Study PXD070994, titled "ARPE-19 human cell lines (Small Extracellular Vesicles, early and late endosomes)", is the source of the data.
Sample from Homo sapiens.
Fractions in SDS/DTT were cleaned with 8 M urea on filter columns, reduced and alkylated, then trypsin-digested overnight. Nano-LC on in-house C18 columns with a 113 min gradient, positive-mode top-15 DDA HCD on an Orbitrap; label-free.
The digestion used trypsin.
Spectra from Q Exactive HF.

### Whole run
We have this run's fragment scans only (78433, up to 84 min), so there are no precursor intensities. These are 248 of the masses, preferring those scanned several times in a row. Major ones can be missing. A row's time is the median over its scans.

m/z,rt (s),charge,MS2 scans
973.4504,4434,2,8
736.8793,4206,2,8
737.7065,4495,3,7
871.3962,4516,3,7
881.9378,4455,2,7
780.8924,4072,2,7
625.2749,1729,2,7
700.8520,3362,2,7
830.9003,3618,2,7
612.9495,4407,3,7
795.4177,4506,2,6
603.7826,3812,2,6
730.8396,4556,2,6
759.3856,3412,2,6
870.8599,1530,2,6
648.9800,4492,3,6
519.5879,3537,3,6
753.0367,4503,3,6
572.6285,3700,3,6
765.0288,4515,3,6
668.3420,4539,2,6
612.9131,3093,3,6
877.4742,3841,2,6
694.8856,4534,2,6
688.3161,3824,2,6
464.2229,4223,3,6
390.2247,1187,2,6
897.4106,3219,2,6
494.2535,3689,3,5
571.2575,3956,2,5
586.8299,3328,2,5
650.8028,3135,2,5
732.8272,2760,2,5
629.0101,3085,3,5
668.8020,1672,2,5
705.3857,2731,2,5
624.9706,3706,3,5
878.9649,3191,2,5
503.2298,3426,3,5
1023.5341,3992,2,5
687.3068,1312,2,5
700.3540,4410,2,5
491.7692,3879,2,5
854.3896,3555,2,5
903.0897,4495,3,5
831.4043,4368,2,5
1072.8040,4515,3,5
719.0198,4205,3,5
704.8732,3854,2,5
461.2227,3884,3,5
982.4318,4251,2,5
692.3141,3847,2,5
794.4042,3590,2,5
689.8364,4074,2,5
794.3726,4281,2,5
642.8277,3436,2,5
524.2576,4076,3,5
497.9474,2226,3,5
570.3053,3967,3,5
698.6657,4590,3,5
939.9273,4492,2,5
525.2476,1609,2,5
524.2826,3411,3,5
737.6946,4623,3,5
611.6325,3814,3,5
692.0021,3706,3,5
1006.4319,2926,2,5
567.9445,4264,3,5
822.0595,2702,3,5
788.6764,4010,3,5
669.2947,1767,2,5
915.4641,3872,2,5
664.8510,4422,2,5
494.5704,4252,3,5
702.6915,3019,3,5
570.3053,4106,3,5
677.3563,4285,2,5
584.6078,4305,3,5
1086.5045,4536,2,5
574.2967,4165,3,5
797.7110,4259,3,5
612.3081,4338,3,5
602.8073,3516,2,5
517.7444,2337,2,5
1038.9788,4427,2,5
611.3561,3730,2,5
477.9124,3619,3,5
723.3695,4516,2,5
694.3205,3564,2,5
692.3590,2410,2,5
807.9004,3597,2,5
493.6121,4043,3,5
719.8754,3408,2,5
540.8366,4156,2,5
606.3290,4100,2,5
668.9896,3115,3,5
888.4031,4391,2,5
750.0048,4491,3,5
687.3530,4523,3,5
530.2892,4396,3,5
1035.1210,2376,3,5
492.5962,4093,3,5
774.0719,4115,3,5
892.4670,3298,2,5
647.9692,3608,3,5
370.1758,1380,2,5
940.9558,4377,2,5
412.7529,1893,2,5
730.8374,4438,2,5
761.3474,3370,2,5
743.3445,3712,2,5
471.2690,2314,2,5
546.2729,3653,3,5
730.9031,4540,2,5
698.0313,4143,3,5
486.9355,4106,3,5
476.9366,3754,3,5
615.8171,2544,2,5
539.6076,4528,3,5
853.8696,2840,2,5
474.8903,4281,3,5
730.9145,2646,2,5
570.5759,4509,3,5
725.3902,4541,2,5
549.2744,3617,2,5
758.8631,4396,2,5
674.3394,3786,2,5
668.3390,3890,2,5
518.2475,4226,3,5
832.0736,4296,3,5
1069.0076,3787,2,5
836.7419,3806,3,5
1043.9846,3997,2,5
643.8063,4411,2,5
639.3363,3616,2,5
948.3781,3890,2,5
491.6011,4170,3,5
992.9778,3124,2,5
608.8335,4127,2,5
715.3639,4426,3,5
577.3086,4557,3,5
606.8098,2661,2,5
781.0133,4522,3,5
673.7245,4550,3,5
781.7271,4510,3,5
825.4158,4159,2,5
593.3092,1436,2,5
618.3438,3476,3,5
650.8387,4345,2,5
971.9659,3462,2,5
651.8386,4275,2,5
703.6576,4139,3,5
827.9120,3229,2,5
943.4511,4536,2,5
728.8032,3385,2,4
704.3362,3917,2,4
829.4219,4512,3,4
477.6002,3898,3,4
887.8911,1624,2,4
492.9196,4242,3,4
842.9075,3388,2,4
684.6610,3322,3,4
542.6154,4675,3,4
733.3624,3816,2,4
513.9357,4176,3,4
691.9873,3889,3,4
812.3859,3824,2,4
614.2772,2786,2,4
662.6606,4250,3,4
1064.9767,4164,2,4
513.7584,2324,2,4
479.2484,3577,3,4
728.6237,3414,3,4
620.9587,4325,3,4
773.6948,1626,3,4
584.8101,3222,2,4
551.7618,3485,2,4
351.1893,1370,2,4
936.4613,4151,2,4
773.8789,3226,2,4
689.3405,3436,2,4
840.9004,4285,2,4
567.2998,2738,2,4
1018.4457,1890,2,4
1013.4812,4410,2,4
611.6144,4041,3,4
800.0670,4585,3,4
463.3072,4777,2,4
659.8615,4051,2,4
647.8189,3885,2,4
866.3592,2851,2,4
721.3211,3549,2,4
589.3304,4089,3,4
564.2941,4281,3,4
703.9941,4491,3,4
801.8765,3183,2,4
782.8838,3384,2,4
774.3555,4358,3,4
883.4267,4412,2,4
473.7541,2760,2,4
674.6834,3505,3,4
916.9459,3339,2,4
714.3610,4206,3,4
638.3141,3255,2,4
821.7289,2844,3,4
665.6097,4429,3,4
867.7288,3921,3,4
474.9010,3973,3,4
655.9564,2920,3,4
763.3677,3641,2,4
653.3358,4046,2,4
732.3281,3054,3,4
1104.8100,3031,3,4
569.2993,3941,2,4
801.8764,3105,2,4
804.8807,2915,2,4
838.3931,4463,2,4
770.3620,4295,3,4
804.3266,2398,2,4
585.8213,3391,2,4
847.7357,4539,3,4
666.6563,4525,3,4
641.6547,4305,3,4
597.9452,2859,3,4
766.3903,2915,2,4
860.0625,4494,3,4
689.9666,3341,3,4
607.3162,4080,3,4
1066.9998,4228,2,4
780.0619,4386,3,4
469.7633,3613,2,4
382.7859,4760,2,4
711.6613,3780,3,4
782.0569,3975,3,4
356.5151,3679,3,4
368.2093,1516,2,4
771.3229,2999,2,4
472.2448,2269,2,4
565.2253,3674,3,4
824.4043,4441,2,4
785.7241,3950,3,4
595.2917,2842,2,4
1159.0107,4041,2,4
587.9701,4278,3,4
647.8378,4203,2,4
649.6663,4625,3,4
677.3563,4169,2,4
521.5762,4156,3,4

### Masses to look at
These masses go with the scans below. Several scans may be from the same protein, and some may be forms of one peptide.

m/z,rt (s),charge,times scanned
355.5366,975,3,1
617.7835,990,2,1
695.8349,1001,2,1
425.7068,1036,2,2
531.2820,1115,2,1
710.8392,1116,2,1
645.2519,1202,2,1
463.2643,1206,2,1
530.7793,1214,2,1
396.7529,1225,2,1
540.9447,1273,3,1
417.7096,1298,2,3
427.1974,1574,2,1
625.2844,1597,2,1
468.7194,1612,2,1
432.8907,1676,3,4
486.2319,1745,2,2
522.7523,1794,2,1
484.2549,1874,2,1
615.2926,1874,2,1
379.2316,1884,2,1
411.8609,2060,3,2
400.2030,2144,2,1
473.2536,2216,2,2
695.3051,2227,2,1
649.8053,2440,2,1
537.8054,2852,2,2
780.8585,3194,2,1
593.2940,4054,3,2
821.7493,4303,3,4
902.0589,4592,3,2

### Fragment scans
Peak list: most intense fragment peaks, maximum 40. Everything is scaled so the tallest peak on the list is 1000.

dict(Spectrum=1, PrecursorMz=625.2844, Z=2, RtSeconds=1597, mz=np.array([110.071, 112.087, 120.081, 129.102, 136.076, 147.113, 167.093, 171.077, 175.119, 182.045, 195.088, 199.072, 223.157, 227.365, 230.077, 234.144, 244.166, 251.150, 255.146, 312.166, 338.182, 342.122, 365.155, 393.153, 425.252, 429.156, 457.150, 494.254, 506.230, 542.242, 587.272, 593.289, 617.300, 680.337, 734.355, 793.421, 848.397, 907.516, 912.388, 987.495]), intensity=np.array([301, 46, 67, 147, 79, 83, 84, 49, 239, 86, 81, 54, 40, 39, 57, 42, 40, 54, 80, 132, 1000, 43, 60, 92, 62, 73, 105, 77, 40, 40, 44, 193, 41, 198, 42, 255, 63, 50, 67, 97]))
Fragment ions: 175.119 (y1 +R); 338.182 (y2 +Y); 680.337 (y5 +QVD); 793.421 (y6 +L); 987.495 (y8 +GH); 494.254 (y8^2); 457.150 (b4); 912.388 (b8); 199.072 (b2-CH4SO); 393.153 (b4-CH4SO); 429.156 (a4); 593.289 (precursor-CH4SO^2); 167.093 (int(GH-CO)); 195.088 (int(GH)); 223.157 (int(HL-CO)); 251.150 (int(HL)); 342.122 (int(M(+15.99)GH)); 110.071 (imm(H)); 112.087 (imm(R-NH3)); 136.076 (imm(Y))
Shortlist:
- DM(+15.99)GHLQVDYR (high, 99%)

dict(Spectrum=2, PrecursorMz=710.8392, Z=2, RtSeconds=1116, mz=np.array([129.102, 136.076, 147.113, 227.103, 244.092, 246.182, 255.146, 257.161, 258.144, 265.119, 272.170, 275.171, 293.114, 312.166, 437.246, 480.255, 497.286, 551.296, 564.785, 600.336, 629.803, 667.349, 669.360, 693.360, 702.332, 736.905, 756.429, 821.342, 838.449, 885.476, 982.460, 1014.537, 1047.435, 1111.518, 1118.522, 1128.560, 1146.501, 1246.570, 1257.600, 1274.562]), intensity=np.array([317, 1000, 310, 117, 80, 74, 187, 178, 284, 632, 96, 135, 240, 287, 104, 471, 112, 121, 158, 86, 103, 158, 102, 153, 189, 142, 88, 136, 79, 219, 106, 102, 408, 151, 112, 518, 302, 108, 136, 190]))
Fragment ions: 147.113 (y1 +K); 275.171 (y2 +Q); 600.336 (y5 +PEV); 756.429 (y6 +R); 885.476 (y7 +E); 1014.537 (y8 +E); 1128.560 (y9 +N); 564.785 (y9^2); 1257.600 (y10 +E); 293.114 (b2 +YE); 821.342 (b6); 1047.435 (b8 +PE); 1146.501 (b9 +V); 1274.562 (b10 +Q); 129.102 (y1-H2O); 257.161 (y2-H2O); 258.144 (y2-NH3); 1111.518 (y9-NH3); 265.119 (a2); 1246.570 (a10); 702.332 (precursor-NH3^2); 227.103 (int(PE)); 244.092 (int(EN)); 136.076 (imm(Y))
Shortlist:
- YENEERPEVQK (high, 99%)

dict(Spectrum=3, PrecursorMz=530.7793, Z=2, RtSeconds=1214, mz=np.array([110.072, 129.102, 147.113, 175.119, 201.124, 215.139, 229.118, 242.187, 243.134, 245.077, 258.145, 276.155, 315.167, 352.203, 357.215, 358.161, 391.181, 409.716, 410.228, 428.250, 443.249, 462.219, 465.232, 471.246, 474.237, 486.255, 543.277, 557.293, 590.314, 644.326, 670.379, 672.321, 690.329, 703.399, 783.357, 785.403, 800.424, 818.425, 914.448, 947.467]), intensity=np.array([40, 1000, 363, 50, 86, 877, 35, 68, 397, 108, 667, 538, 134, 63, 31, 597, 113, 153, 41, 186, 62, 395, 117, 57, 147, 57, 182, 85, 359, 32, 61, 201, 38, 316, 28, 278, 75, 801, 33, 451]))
Fragment ions: 147.113 (y1 +K); 276.155 (y2 +E); 391.181 (y3 +D); 462.219 (y4 +A); 590.314 (y5 +K); 703.399 (y6 +L); 352.203 (y6^2); 818.425 (y7 +D); 409.716 (y7^2); 947.467 (y8 +E); 474.237 (y8^2); 243.134 (b2 +LE); 358.161 (b3 +D); 471.246 (b4 +L); 670.379 (b6 +KA); 785.403 (b7 +D); 914.448 (b8 +E); 129.102 (y1-H2O); 258.145 (y2-H2O); 465.232 (y8-H2O^2); 215.139 (a2); 443.249 (a4); 201.124 (int(DL-CO)); 229.118 (int(DL)); 242.187 (int(LK)); 245.077 (int(ED)); 315.167 (int(KAD)); 357.215 (int(DLK)); 428.250 (int(DLKA)); 486.255 (int(EDLK))
Shortlist:
- LEDLKADEK (high, 99%)

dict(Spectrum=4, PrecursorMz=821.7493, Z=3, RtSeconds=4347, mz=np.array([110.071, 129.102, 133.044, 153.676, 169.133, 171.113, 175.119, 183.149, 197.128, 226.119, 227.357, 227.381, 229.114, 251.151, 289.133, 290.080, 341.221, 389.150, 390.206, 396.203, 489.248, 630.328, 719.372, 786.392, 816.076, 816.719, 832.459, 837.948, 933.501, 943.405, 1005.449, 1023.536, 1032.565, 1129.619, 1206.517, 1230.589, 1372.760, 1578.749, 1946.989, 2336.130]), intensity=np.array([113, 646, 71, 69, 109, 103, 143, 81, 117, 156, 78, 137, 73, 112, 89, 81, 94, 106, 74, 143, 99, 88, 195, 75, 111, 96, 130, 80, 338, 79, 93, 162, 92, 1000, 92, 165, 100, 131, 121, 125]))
Fragment ions: 175.119 (y1 +R); 390.206 (y3 +QS); 719.372 (y6 +TVE); 832.459 (y7 +L); 933.501 (y8 +T); 1032.565 (y9 +V); 1129.619 (y10 +P); 1946.989 (y17); 1023.536 (y18^2 +V); 289.133 (b2 +KC(+57.02)); 630.328 (b5 +EVL); 1005.449 (b8 +C(+57.02)SQ); 1206.517 (b10 +SN); 816.076 (precursor-NH3^3); 169.133 (int(PV-CO)); 197.128 (int(PV)); 290.080 (int(C(+57.02)E)); 389.150 (int(C(+57.02)EV)); 133.044 (imm(C(cam)))
Shortlist:
- KC(+57.02)EVLC(+57.02)SQSNKPVTLTVEQSR (high, 99%)

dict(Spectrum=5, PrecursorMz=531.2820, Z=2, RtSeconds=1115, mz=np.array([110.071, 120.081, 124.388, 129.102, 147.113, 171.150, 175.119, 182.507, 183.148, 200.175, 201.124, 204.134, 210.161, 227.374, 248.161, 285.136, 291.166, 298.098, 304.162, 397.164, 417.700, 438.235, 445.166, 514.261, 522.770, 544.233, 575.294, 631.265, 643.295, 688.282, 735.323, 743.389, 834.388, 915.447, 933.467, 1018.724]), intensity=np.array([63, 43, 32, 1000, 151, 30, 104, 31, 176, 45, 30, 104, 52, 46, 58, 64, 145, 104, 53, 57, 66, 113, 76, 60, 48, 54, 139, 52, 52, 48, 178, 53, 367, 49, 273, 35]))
Fragment ions: 147.113 (y1 +K); 204.134 (y2 +G); 291.166 (y3 +S); 438.235 (y4 +F); 575.294 (y5 +H); 735.323 (y6 +C(+57.02)); 834.388 (y7 +V); 417.700 (y7^2); 933.467 (y8 +V); 915.447 (b8); 129.102 (y1-H2O); 210.161 (b2-H2O); 200.175 (a2); 522.770 (precursor-NH3^2); 285.136 (int(HF)); 298.098 (int(C(+57.02)H)); 397.164 (int(VC(+57.02)H)); 445.166 (int(C(+57.02)HF)); 544.233 (int(VC(+57.02)HF)); 110.071 (imm(H)); 120.081 (imm(F))
Shortlist:
- KVVC(+57.02)HFSGK (high, 99%)

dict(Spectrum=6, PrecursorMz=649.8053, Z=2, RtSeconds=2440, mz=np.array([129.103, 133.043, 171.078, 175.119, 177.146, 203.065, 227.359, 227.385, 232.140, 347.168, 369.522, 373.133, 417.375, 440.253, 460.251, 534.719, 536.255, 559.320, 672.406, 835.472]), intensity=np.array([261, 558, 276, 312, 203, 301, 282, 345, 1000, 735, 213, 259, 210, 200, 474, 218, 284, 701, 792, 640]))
Fragment ions: 175.119 (y1 +R); 232.140 (y2 +G); 347.168 (y3 +N(+0.98)); 460.251 (y4 +L); 559.320 (y5 +V); 672.406 (y6 +I); 835.472 (y7 +Y); 203.065 (b2 +SD); 133.043 (imm(C(cam)))
Shortlist:
- SDC(+57.02)TYIVLN(+0.98)GR (high, 99%)

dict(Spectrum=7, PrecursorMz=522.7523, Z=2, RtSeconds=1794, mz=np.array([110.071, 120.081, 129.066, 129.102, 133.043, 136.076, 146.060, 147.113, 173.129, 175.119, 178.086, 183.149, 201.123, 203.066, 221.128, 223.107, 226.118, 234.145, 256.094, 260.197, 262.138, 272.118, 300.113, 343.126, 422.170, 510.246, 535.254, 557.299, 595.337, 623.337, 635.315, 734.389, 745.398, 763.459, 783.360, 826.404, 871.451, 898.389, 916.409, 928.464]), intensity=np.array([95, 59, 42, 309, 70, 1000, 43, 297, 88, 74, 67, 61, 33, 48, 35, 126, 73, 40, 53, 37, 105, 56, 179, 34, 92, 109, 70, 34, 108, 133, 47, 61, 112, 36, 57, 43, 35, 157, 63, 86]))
Fragment ions: 147.113 (y1 +K); 262.138 (y2 +D); 422.170 (y3 +C(+57.02)); 535.254 (y4 +I); 745.398 (y6 +PI); 300.113 (b2 +C(+39.99)R); 510.246 (b4 +PI); 623.337 (b5 +I); 783.360 (b6 +C(+57.02)); 898.389 (b7 +D); 129.102 (y1-H2O); 272.118 (a2); 595.337 (a5); 133.043 (imm(C(cam)))
Shortlist:
- C(+39.99)RPIIC(+57.02)DK (medium, 75%)

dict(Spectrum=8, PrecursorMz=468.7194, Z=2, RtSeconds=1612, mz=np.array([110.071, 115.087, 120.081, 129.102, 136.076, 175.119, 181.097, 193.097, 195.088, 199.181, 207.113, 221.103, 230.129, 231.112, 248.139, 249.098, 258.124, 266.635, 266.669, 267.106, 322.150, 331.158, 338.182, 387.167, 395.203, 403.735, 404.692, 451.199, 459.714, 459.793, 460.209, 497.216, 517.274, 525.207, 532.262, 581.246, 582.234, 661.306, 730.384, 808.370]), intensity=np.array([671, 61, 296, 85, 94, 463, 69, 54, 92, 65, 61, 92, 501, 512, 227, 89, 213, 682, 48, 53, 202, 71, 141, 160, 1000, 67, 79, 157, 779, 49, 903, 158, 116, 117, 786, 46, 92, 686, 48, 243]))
Fragment ions: 175.119 (y1 +R); 338.182 (y2 +Y); 395.203 (y3 +G); 532.262 (y4 +H); 266.635 (y4^2); 661.306 (y5 +E); 331.158 (y5^2); 808.370 (y6 +F); 404.692 (y6^2); 322.150 (y5-H2O^2); 258.124 (b2-H2O); 387.167 (b3-H2O); 525.207 (b4-NH3); 581.246 (b5-H2O); 582.234 (b5-NH3); 248.139 (a2); 459.714 (precursor-H2O^2); 460.209 (precursor-NH3^2); 195.088 (int(HG)); 110.071 (imm(H)); 120.081 (imm(F)); 136.076 (imm(Y))
Shortlist:
- QFEHGYR (high, 99%)

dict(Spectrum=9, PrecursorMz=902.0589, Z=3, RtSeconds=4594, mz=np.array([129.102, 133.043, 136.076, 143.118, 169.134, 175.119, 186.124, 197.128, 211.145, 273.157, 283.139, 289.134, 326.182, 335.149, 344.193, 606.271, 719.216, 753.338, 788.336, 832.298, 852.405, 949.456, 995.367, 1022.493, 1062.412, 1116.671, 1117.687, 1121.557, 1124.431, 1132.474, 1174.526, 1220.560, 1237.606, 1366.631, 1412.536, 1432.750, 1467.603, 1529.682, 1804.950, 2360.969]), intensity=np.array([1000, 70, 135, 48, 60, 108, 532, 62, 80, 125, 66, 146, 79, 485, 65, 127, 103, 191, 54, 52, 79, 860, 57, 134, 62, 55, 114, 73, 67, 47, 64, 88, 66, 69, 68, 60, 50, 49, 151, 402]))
Fragment ions: 175.119 (y1 +R); 335.149 (y2 +C(+57.02)); 606.271 (y5 +GVD); 753.338 (y6 +F); 852.405 (y7 +V); 949.456 (y8 +P); 1237.606 (y10 +C(+57.02)K); 1366.631 (y11 +E); 1529.682 (y12 +Y); 1132.474 (y18^2); 2360.969 (y19 +P); 344.193 (b4); 1062.412 (b10); 1467.603 (b13 +LYE); 1220.560 (y10-NH3); 326.182 (b4-H2O); 169.134 (int(PV-CO)); 186.124 (int(GK)); 197.128 (int(PV)); 273.157 (int(SGK)); 289.134 (int(C(+57.02)K)); 719.216 (int(PGEC(+57.02)C(+57.02)D)); 133.043 (imm(C(cam))); 136.076 (imm(Y))
Shortlist:
- ASGKPGEC(+57.02)C(+57.02)DLYEC(+57.02)KPVFGVDC(+57.02)R (high, 99%)

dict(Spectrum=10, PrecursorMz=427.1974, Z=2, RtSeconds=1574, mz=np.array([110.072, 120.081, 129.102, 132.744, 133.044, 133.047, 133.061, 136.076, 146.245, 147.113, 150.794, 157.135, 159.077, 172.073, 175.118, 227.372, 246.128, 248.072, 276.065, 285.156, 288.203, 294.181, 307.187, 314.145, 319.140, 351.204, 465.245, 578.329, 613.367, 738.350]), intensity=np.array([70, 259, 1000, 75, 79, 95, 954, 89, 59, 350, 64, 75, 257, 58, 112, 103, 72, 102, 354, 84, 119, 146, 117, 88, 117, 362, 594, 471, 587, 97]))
Fragment ions: 147.113 (y1 +K); 294.181 (y2 +F); 351.204 (y3 +G); 465.245 (y4 +N); 578.329 (y5 +I); 276.065 (b2 +DC(+57.02)); 129.102 (y1-H2O); 248.072 (a2); 285.156 (int(ING)); 319.140 (int(NGF)); 120.081 (imm(F)); 133.044 (imm(C(cam)))
Shortlist:
- DC(+57.02)INGFK (high, 99%)

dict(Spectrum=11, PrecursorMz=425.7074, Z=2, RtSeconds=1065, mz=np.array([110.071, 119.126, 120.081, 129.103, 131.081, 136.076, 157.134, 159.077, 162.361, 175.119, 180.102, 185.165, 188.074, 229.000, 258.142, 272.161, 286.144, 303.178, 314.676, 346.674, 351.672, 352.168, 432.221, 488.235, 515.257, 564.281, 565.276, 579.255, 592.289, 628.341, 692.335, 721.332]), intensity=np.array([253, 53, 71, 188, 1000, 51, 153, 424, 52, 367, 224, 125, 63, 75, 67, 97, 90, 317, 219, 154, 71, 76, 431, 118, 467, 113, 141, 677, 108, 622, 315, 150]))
Fragment ions: 175.119 (y1 +R); 303.178 (y2 +Q); 432.221 (y3 +E); 579.255 (y4 +M(+15.99)); 692.335 (y5 +L); 346.674 (y5^2); 159.077 (b2 +SA); 272.161 (b3 +L); 515.257 (y4-CH4SO); 628.341 (y5-CH4SO); 314.676 (y5-CH4SO^2); 131.081 (a2)
Shortlist:
- SALM(+15.99)EQR (high, 98%)

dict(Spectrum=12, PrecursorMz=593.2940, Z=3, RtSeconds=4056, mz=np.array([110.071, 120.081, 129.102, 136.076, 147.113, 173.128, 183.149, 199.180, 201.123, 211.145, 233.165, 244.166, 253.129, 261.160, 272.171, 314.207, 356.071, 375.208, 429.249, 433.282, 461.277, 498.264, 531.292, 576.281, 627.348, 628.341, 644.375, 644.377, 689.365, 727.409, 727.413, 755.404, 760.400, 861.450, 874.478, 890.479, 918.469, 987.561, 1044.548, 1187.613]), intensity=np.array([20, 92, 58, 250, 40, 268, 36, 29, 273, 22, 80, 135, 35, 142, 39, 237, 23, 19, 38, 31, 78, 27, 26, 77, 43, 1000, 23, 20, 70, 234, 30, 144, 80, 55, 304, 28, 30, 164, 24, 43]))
Fragment ions: 147.113 (y1 +K); 244.166 (y2 +P); 129.102 (y1-H2O)
Shortlist:
- EPPETGVPDLC(+57.02)LEPPK (low, 60%)
- QMTTEKQKQDANMPK (very low, 5%)

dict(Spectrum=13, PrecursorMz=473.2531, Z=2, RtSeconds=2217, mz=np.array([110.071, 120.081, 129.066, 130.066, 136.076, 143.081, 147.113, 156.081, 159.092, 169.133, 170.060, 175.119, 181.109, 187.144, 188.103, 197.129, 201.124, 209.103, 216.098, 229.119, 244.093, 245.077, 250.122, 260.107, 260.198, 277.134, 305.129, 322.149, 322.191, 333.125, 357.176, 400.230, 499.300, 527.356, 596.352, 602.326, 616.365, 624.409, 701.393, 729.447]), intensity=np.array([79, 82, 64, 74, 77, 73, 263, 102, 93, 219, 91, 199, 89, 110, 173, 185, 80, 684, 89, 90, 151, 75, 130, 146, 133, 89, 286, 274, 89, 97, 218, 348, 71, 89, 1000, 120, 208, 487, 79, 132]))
Fragment ions: 175.119 (y1 +R); 400.230 (y3 +PQ); 499.300 (y4 +V); 596.352 (y5 +P); 322.149 (a2); 136.076 (imm(Y)); 159.092 (imm(W))
Shortlist:
- WYPVPQR (medium, 75%)

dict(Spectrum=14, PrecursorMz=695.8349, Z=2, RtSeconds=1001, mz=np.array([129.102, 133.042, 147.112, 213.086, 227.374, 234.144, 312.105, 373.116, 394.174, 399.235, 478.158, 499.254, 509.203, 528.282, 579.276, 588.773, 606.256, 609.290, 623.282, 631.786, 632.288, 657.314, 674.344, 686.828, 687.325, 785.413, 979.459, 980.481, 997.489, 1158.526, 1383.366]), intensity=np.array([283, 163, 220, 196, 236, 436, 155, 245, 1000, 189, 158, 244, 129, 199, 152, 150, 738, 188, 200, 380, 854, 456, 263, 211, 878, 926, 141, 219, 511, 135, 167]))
Fragment ions: 147.112 (y1 +K); 234.144 (y2 +S); 394.174 (y3 +C(+57.02)); 509.203 (y4 +D); 606.256 (y5 +P); 399.235 (b3 +RIE); 528.282 (b4 +E); 657.314 (b5 +E); 785.413 (b6 +K); 997.489 (b8 +PD); 499.254 (b8^2); 579.276 (b9^2 +C(+57.02)); 129.102 (y1-H2O); 980.481 (b8-NH3); 686.828 (precursor-H2O^2); 687.325 (precursor-NH3^2); 213.086 (int(PD)); 373.116 (int(PDC(+57.02))); 133.042 (imm(C(cam)))
Shortlist:
- RIEEEKPDC(+57.02)SK (high, 99%)

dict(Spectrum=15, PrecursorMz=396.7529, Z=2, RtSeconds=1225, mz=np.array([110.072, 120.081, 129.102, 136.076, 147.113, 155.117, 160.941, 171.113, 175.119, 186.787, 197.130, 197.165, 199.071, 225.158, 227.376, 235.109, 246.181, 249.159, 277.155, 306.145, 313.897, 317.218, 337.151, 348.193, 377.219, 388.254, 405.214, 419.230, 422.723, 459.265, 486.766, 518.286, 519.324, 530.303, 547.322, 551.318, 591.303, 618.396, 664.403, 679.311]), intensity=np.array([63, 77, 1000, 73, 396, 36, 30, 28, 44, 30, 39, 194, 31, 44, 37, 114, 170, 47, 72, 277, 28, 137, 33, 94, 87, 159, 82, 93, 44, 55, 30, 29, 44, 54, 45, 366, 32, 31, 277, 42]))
Fragment ions: 147.113 (y1 +K); 246.181 (y2 +V); 317.218 (y3 +A); 388.254 (y4 +A); 551.318 (y5 +Y); 664.403 (y6 +I); 547.322 (b5); 129.102 (y1-H2O); 225.158 (b2-NH3); 459.265 (b4-NH3); 306.145 (int(YAA)); 348.193 (int(IYA)); 405.214 (int(YAAV)); 419.230 (int(IYAA)); 136.076 (imm(Y))
Shortlist:
- KIYAAVK (high, 99%)

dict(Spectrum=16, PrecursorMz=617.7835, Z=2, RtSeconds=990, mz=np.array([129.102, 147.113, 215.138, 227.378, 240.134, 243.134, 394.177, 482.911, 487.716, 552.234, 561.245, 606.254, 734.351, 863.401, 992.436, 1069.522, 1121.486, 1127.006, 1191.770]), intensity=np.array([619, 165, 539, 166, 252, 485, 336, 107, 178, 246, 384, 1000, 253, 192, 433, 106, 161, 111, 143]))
Compared with scan 14, this peptide measures about 156.10 Da lighter. Recurring here: scan 14's y1, y3 and y5. Shifted by that mass: scan 14's b3 to 243.134 (b2 here).
Fragment ions: 147.113 (y1 +K); 394.177 (y3 +C(+57.02)S); 606.254 (y5 +PD); 734.351 (y6 +K); 863.401 (y7 +E); 992.436 (y8 +E); 1121.486 (y9 +E); 561.245 (y9^2); 243.134 (b2 +IE); 129.102 (y1-H2O); 487.716 (y8-H2O^2); 552.234 (y9-H2O^2); 215.138 (a2)
Shortlist:
- IEEEKPDC(+57.02)SK (high, 99%)

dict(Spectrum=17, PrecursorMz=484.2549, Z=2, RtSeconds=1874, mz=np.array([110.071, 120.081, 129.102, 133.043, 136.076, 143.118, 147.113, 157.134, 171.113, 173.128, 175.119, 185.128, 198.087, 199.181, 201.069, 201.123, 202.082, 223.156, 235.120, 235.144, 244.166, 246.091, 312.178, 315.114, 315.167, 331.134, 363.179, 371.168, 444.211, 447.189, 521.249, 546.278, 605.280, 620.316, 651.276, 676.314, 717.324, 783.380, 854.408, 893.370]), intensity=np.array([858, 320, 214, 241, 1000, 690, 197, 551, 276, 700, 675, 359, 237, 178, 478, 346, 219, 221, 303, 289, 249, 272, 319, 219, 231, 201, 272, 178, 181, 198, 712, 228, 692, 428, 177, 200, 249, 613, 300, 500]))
Fragment ions: 175.119 (y1 +R); 521.249 (y4 +SC(+57.02)V); 620.316 (y5 +V); 783.380 (y6 +Y); 185.128 (b2 +LA); 676.314 (b6-H2O); 157.134 (a2); 133.043 (imm(C(cam))); 136.076 (imm(Y))
Shortlist:
- LAYVSC(+57.02)VR (high, 99%)

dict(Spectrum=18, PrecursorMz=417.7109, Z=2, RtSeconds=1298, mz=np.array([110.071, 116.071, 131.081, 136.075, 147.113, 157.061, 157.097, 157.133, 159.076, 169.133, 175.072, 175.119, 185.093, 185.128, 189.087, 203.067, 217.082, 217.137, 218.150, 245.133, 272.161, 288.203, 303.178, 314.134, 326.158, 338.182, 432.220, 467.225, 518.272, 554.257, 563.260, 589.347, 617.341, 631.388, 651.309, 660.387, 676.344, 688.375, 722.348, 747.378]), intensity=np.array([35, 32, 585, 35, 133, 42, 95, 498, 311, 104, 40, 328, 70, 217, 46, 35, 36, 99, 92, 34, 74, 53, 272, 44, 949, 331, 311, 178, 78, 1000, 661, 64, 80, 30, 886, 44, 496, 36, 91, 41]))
Compared with scan 11, this peptide measures about 15.99 Da lighter. Recurring here: that scan's b2, b3, y1, y2 and y3. Moved by the same mass: scan 11's y4 to 563.260, y5 to 676.344.
Fragment ions: 175.119 (y1 +R); 303.178 (y2 +Q); 432.220 (y3 +E); 563.260 (y4 +M); 676.344 (y5 +L); 747.378 (y6 +A); 159.076 (b2 +SA); 272.161 (b3 +L); 131.081 (a2)
Shortlist:
- SALMEQR (high, 99%)

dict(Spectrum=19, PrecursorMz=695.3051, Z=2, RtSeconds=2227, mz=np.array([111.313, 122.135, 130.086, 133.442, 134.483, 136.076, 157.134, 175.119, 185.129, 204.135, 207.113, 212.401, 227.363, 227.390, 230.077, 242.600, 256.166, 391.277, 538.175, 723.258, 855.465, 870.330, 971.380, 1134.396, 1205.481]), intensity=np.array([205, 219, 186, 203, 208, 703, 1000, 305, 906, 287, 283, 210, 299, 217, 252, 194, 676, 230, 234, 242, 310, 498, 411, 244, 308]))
Fragment ions: 204.135 (y2 +GK); 723.258 (y6); 870.330 (y7 +F); 971.380 (y8 +T); 1205.481 (y10 +AY); 185.129 (b2 +LA); 256.166 (b3 +A); 130.086 (y1-NH3); 157.134 (a2); 136.076 (imm(Y))
Shortlist:
- LAAYTFDC(+57.02)DEGK (high, 99%)

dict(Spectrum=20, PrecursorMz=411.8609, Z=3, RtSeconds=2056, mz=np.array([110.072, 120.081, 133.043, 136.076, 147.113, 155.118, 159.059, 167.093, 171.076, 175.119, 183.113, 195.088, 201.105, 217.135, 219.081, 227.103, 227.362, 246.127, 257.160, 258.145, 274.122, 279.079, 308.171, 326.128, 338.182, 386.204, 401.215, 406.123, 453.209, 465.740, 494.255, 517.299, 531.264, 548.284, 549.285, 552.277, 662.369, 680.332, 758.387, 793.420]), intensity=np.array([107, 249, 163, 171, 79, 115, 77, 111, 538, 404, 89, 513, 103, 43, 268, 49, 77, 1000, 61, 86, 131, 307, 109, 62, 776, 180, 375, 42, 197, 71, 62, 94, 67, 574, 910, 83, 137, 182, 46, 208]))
Relative to scan 1, this peptide measures about 15.99 Da lighter. Recurring here: scan 1's y1, y2, y5, y6 and y8^2.
Fragment ions: 175.119 (y1 +R); 338.182 (y2 +Y); 453.209 (y3 +D); 552.277 (y4 +V); 680.332 (y5 +Q); 793.420 (y6 +L); 465.740 (y7^2 +H); 494.255 (y8^2 +G); 219.081 (a2); 308.171 (int(GHL)); 326.128 (int(MGH)); 110.072 (imm(H)); 136.076 (imm(Y))
Shortlist:
- DMGHLQVDYR (high, 99%)

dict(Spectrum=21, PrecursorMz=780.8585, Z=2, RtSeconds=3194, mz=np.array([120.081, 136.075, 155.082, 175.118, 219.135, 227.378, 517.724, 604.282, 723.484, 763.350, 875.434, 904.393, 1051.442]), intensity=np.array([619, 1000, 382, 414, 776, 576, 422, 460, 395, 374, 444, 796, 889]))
Fragment ions: 219.135 (y2 +TV); 604.282 (b5); 904.393 (b8 +ADN); 1051.442 (b9 +F); 517.724 (b9-NH3^2); 120.081 (imm(F)); 136.075 (imm(Y))
Shortlist:
- (-17.03)-QNHLQADNFYQTV (fairly high, 90%)

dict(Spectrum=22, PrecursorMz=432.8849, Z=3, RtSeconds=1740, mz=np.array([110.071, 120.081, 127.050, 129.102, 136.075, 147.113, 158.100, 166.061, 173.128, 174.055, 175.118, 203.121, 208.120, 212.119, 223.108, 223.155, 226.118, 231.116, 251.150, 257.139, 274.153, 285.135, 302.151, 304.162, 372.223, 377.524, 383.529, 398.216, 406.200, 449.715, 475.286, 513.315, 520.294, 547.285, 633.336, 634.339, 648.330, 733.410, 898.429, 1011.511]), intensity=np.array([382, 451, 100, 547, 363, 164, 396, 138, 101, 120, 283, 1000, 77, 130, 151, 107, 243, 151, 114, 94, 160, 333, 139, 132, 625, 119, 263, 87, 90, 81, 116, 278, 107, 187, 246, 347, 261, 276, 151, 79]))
Fragment ions: 175.118 (y1 +R); 304.162 (y2 +E); 547.285 (y4 +DK); 648.330 (y5 +T); 406.200 (y6^2 +Y); 898.429 (y7 +S); 449.715 (y7^2); 1011.511 (y8 +L); 383.529 (y9^3 +H); 285.135 (b2 +FH); 398.216 (b3 +L); 208.120 (y3-NH3^2); 257.139 (a2); 110.071 (imm(H)); 120.081 (imm(F)); 136.075 (imm(Y))
Shortlist:
- FHLSYTDKER as its M+1 isotope (high, 99%)

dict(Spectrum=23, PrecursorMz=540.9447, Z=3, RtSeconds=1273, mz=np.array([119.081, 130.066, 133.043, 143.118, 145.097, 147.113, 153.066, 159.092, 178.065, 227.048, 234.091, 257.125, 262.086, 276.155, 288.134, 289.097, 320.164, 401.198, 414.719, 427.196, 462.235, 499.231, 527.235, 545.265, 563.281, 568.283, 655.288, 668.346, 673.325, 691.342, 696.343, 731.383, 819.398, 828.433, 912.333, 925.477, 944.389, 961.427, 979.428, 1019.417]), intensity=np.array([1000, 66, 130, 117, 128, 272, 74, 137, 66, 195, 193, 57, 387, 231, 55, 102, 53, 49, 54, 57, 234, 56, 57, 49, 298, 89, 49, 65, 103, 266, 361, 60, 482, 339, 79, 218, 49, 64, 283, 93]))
Fragment ions: 731.383 (y7); 828.433 (y8 +P); 414.719 (y8^2); 925.477 (y9 +P); 568.283 (b6); 320.164 (b7^2 +A); 696.343 (b8 +G); 668.346 (a8)
Shortlist:
- DRAPGAAGPPSGQIGNR (fairly high, 90%)

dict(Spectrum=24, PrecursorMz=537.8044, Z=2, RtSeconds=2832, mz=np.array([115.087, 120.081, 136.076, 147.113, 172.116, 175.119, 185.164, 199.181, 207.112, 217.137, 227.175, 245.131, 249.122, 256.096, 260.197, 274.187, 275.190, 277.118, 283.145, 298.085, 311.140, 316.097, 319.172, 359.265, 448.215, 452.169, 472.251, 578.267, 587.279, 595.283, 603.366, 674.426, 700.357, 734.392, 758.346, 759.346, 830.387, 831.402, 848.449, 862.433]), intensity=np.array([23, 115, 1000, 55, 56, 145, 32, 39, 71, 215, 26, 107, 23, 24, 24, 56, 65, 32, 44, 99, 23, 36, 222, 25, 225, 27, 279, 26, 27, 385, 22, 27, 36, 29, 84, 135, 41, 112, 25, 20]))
Fragment ions: 175.119 (y1 +R); 274.187 (y2 +V); 734.392 (y6); 862.433 (y7 +Q); 472.251 (b4); 700.357 (b6 +LD); 185.164 (a2)
Shortlist:
- VLQMLDTVR (fairly high, 90%)

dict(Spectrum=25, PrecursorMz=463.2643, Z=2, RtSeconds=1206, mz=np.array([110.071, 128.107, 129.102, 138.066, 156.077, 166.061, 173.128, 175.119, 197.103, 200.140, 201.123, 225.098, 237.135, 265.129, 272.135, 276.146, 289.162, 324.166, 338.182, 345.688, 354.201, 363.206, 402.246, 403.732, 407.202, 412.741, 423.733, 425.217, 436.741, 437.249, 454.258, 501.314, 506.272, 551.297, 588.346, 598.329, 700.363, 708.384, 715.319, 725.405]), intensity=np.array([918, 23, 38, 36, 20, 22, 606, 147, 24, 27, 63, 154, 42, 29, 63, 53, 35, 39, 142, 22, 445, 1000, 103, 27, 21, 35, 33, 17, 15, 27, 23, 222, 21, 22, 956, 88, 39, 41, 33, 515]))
Fragment ions: 175.119 (y1 +R); 289.162 (y2 +N); 402.246 (y3 +I); 501.314 (y4 +V); 588.346 (y5 +S); 725.405 (y6 +H); 363.206 (y6^2); 412.741 (y7^2 +V); 201.123 (b2 +TV); 338.182 (b3 +H); 425.217 (b4 +S); 272.135 (y2-NH3); 708.384 (y6-NH3); 354.201 (y6-H2O^2); 403.732 (y7-H2O^2); 407.202 (b4-H2O); 506.272 (b5-H2O); 173.128 (a2); 454.258 (precursor-H2O^2); 197.103 (int(HS-CO)); 225.098 (int(HS)); 237.135 (int(VH)); 324.166 (int(VHS)); 437.249 (int(HSVI)); 110.071 (imm(H))
Shortlist:
- TVHSVINR (medium, 70%)
- TVHSVLNR (very low, 30%)

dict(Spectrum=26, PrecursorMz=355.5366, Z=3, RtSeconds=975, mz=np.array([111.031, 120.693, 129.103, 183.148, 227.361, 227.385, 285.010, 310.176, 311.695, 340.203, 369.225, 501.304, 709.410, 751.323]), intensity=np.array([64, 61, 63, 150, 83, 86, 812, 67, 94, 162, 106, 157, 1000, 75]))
Fragment ions: 129.103 (b2^2 +KK); 340.203 (b6^2)
Shortlist:
- KKVADHPNR (very low, 25%)

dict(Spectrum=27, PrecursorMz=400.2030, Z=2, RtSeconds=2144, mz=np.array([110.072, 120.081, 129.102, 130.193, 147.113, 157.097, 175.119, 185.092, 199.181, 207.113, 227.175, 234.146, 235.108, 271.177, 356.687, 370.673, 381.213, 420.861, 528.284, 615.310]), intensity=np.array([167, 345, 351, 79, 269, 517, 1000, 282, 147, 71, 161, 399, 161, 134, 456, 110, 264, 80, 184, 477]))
Fragment ions: 147.113 (y1 +K); 234.146 (y2 +S); 381.213 (y3 +F); 528.284 (y4 +F); 615.310 (y5 +S); 356.687 (y6^2 +P); 185.092 (b2 +SP); 129.102 (y1-H2O); 157.097 (a2); 207.113 (int(SF-CO)); 235.108 (int(SF)); 120.081 (imm(F))
Shortlist:
- SPSFFSK (high, 99%)

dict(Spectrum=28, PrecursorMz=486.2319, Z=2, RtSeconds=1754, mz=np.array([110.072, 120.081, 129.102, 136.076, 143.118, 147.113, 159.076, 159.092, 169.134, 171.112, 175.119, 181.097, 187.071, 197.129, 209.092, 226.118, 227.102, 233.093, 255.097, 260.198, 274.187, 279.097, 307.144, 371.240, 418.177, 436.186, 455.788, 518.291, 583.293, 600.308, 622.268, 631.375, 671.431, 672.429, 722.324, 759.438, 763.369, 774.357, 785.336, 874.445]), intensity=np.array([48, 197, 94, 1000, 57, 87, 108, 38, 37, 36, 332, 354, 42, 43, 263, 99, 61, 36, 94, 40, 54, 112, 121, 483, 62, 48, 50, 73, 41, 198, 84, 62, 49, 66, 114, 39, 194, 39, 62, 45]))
Fragment ions: 175.119 (y1 +R); 274.187 (y2 +V); 371.240 (y3 +P); 600.308 (y5 +DN); 763.369 (y6 +Y); 209.092 (b2 +(-17.03)-QP); 181.097 (a2); 169.134 (int(PV-CO)); 197.129 (int(PV)); 279.097 (int(YD)); 136.076 (imm(Y))
Shortlist:
- (-17.03)-QPYDNPVR (high, 99%)

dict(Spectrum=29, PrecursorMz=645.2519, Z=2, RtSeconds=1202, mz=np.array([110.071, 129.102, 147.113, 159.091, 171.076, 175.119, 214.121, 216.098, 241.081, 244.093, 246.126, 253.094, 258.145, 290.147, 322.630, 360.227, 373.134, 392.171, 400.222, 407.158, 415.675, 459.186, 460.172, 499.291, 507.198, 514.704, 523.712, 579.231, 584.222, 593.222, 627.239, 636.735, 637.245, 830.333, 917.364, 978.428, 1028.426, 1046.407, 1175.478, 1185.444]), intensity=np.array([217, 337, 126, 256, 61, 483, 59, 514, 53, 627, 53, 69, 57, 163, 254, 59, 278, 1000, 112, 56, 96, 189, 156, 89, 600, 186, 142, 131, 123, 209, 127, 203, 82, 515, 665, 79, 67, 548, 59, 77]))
Fragment ions: 175.119 (y1 +R); 392.171 (y3 +GC(+57.02)); 507.198 (y4 +D); 322.630 (y5^2 +H); 830.333 (y6 +W); 415.675 (y6^2); 917.364 (y7 +S); 459.186 (y7^2); 1046.407 (y8 +E); 523.712 (y8^2); 244.093 (b2 +NE); 373.134 (b3 +E); 460.172 (b4 +S); 627.239 (y5-NH3); 407.158 (y6-NH3^2); 514.704 (y8-H2O^2); 579.231 (y9-H2O^2); 216.098 (a2); 636.735 (precursor-NH3^2); 253.094 (int(HD)); 110.071 (imm(H)); 159.091 (imm(W))
Shortlist:
- NEESWHDGC(+57.02)R (high, 99%)

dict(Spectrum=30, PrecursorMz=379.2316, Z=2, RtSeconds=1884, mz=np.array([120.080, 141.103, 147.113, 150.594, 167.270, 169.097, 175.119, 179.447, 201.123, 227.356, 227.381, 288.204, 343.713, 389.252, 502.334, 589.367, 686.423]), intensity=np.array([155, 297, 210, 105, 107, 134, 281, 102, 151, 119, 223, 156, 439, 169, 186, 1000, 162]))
Fragment ions: 175.119 (y1 +R); 288.204 (y2 +L); 389.252 (y3 +T); 502.334 (y4 +L); 589.367 (y5 +S); 686.423 (y6 +P); 343.713 (y6^2); 169.097 (b2 +AP); 141.103 (a2); 201.123 (int(SL))
Shortlist:
- APSLTLR (low, 60%)
- APSLLTR (low, 40%)

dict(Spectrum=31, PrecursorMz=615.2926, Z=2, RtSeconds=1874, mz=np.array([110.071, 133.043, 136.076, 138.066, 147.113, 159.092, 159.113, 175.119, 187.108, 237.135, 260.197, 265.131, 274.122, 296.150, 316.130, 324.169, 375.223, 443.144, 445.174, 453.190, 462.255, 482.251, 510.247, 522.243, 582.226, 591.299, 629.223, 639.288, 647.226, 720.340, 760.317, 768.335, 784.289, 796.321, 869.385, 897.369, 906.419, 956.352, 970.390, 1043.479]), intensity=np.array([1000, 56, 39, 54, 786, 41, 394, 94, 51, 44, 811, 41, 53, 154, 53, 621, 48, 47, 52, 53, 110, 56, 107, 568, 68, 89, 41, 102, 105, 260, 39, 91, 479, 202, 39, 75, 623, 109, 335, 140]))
Fragment ions: 147.113 (y1 +K); 260.197 (y2 +I); 375.223 (y3 +D); 462.255 (y4 +S); 591.299 (y5 +E); 296.150 (y5^2); 720.340 (y6 +E); 906.419 (y7 +W); 1043.479 (y8 +H); 522.243 (y8^2); 187.108 (b2 +SV); 324.169 (b3 +H); 510.247 (b4 +W); 639.288 (b5 +E); 768.335 (b6 +E); 970.390 (b8 +SD); 159.113 (a2); 482.251 (a4); 237.135 (int(VH)); 316.130 (int(WE)); 445.174 (int(WEE)); 453.190 (int(HWE)); 582.226 (int(HWEE)); 110.071 (imm(H)); 159.092 (imm(W))
Shortlist:
- SVHWEESDIK (high, 99%)

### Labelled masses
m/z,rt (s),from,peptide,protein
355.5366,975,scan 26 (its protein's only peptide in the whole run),KKVADHPNR (only a guess),"ABCC9, if the peptide is right (rests on one peptide)"
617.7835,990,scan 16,IEEEKPDC(+57.02)SK,CRIM1
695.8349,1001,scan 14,RIEEEKPDC(+57.02)SK,CRIM1
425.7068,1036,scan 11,SALM(+15.99)EQR,JTB
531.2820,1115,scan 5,KVVC(+57.02)HFSGK,CRIM1
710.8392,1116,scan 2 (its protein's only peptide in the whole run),YENEERPEVQK,ZDHHC15 (rests on one peptide)
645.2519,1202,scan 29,NEESWHDGC(+57.02)R,CRIM1
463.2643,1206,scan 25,TVHSVINR (I or L uncertain),GALNT1 (or a close relative)
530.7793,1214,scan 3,LEDLKADEK,TM9SF4
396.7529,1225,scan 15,KIYAAVK,TM9SF4
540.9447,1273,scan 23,DRAPGAAGPPSGQIGNR,FAM219B
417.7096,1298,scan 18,SALMEQR,JTB
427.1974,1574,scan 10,DC(+57.02)INGFK,CRIM1
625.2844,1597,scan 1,DM(+15.99)GHLQVDYR,CRIM1
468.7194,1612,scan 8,QFEHGYR,TM9SF4
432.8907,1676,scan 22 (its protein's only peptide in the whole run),FHLSYTDKER as its M+1 isotope,ZDHHC15 (rests on one peptide)
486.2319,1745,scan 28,(-17.03)-QPYDNPVR,TM9SF4
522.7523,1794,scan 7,C(+39.99)RPIIC(+57.02)DK (uncertain),"CRIM1, if the peptide is right"
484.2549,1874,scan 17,LAYVSC(+57.02)VR,PNPLA6
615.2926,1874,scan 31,SVHWEESDIK,TM9SF4
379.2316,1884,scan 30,APSLTLR (uncertain),"TLCD3A, if the peptide is right"
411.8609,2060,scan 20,DMGHLQVDYR,CRIM1
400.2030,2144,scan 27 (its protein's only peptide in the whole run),SPSFFSK,RIF1 (or a close relative) (rests on one peptide)
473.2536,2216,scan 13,WYPVPQR (uncertain),"GALNT1 (or a close relative), if the peptide is right"
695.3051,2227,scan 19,LAAYTFDC(+57.02)DEGK,MICAL2
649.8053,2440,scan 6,SDC(+57.02)TYIVLN(+0.98)GR,PNPLA6
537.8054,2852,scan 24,VLQMLDTVR,KIDINS220
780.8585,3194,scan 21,(-17.03)-QNHLQADNFYQTV,CRIM1
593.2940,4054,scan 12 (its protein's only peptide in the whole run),EPPETGVPDLC(+57.02)LEPPK (uncertain),"FAM47C, if the peptide is right (rests on one peptide)"
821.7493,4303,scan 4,KC(+57.02)EVLC(+57.02)SQSNKPVTLTVEQSR,TM9SF4
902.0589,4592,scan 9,ASGKPGEC(+57.02)C(+57.02)DLYEC(+57.02)KPVFGVDC(+57.02)R,CRIM1

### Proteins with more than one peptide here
- Scans 1, 5, 9, 10, 14, 16, 20, 21 and 29: 8 peptides of Cysteine-rich motor neuron 1 protein (CRIM1, Q9NZV1). These scans cover residues 166-176, 234-256, 481-487, 618-627, 816-824, 916-925 and 1024-1036 of its 1036 residues. Scan 7 may belong here too.
- Scans 2 and 22: 2 peptides of Palmitoyltransferase ZDHHC15 (ZDHHC15, Q96MV8). These scans cover residues 87-107 of its 337 residues.
- Scans 3, 4, 8, 15, 28 and 31: 6 peptides of Transmembrane 9 superfamily member 4 (TM9SF4, Q92544). These scans cover residues 99-119, 162-168, 216-224, 253-262, 475-482 and 634-640 of its 642 residues.
- Scans 6 and 17: 2 peptides of Patatin-like phospholipase domain-containing protein 6 (PNPLA6, Q8IY17). These scans cover residues 663-673 and 1203-1210 of its 1375 residues.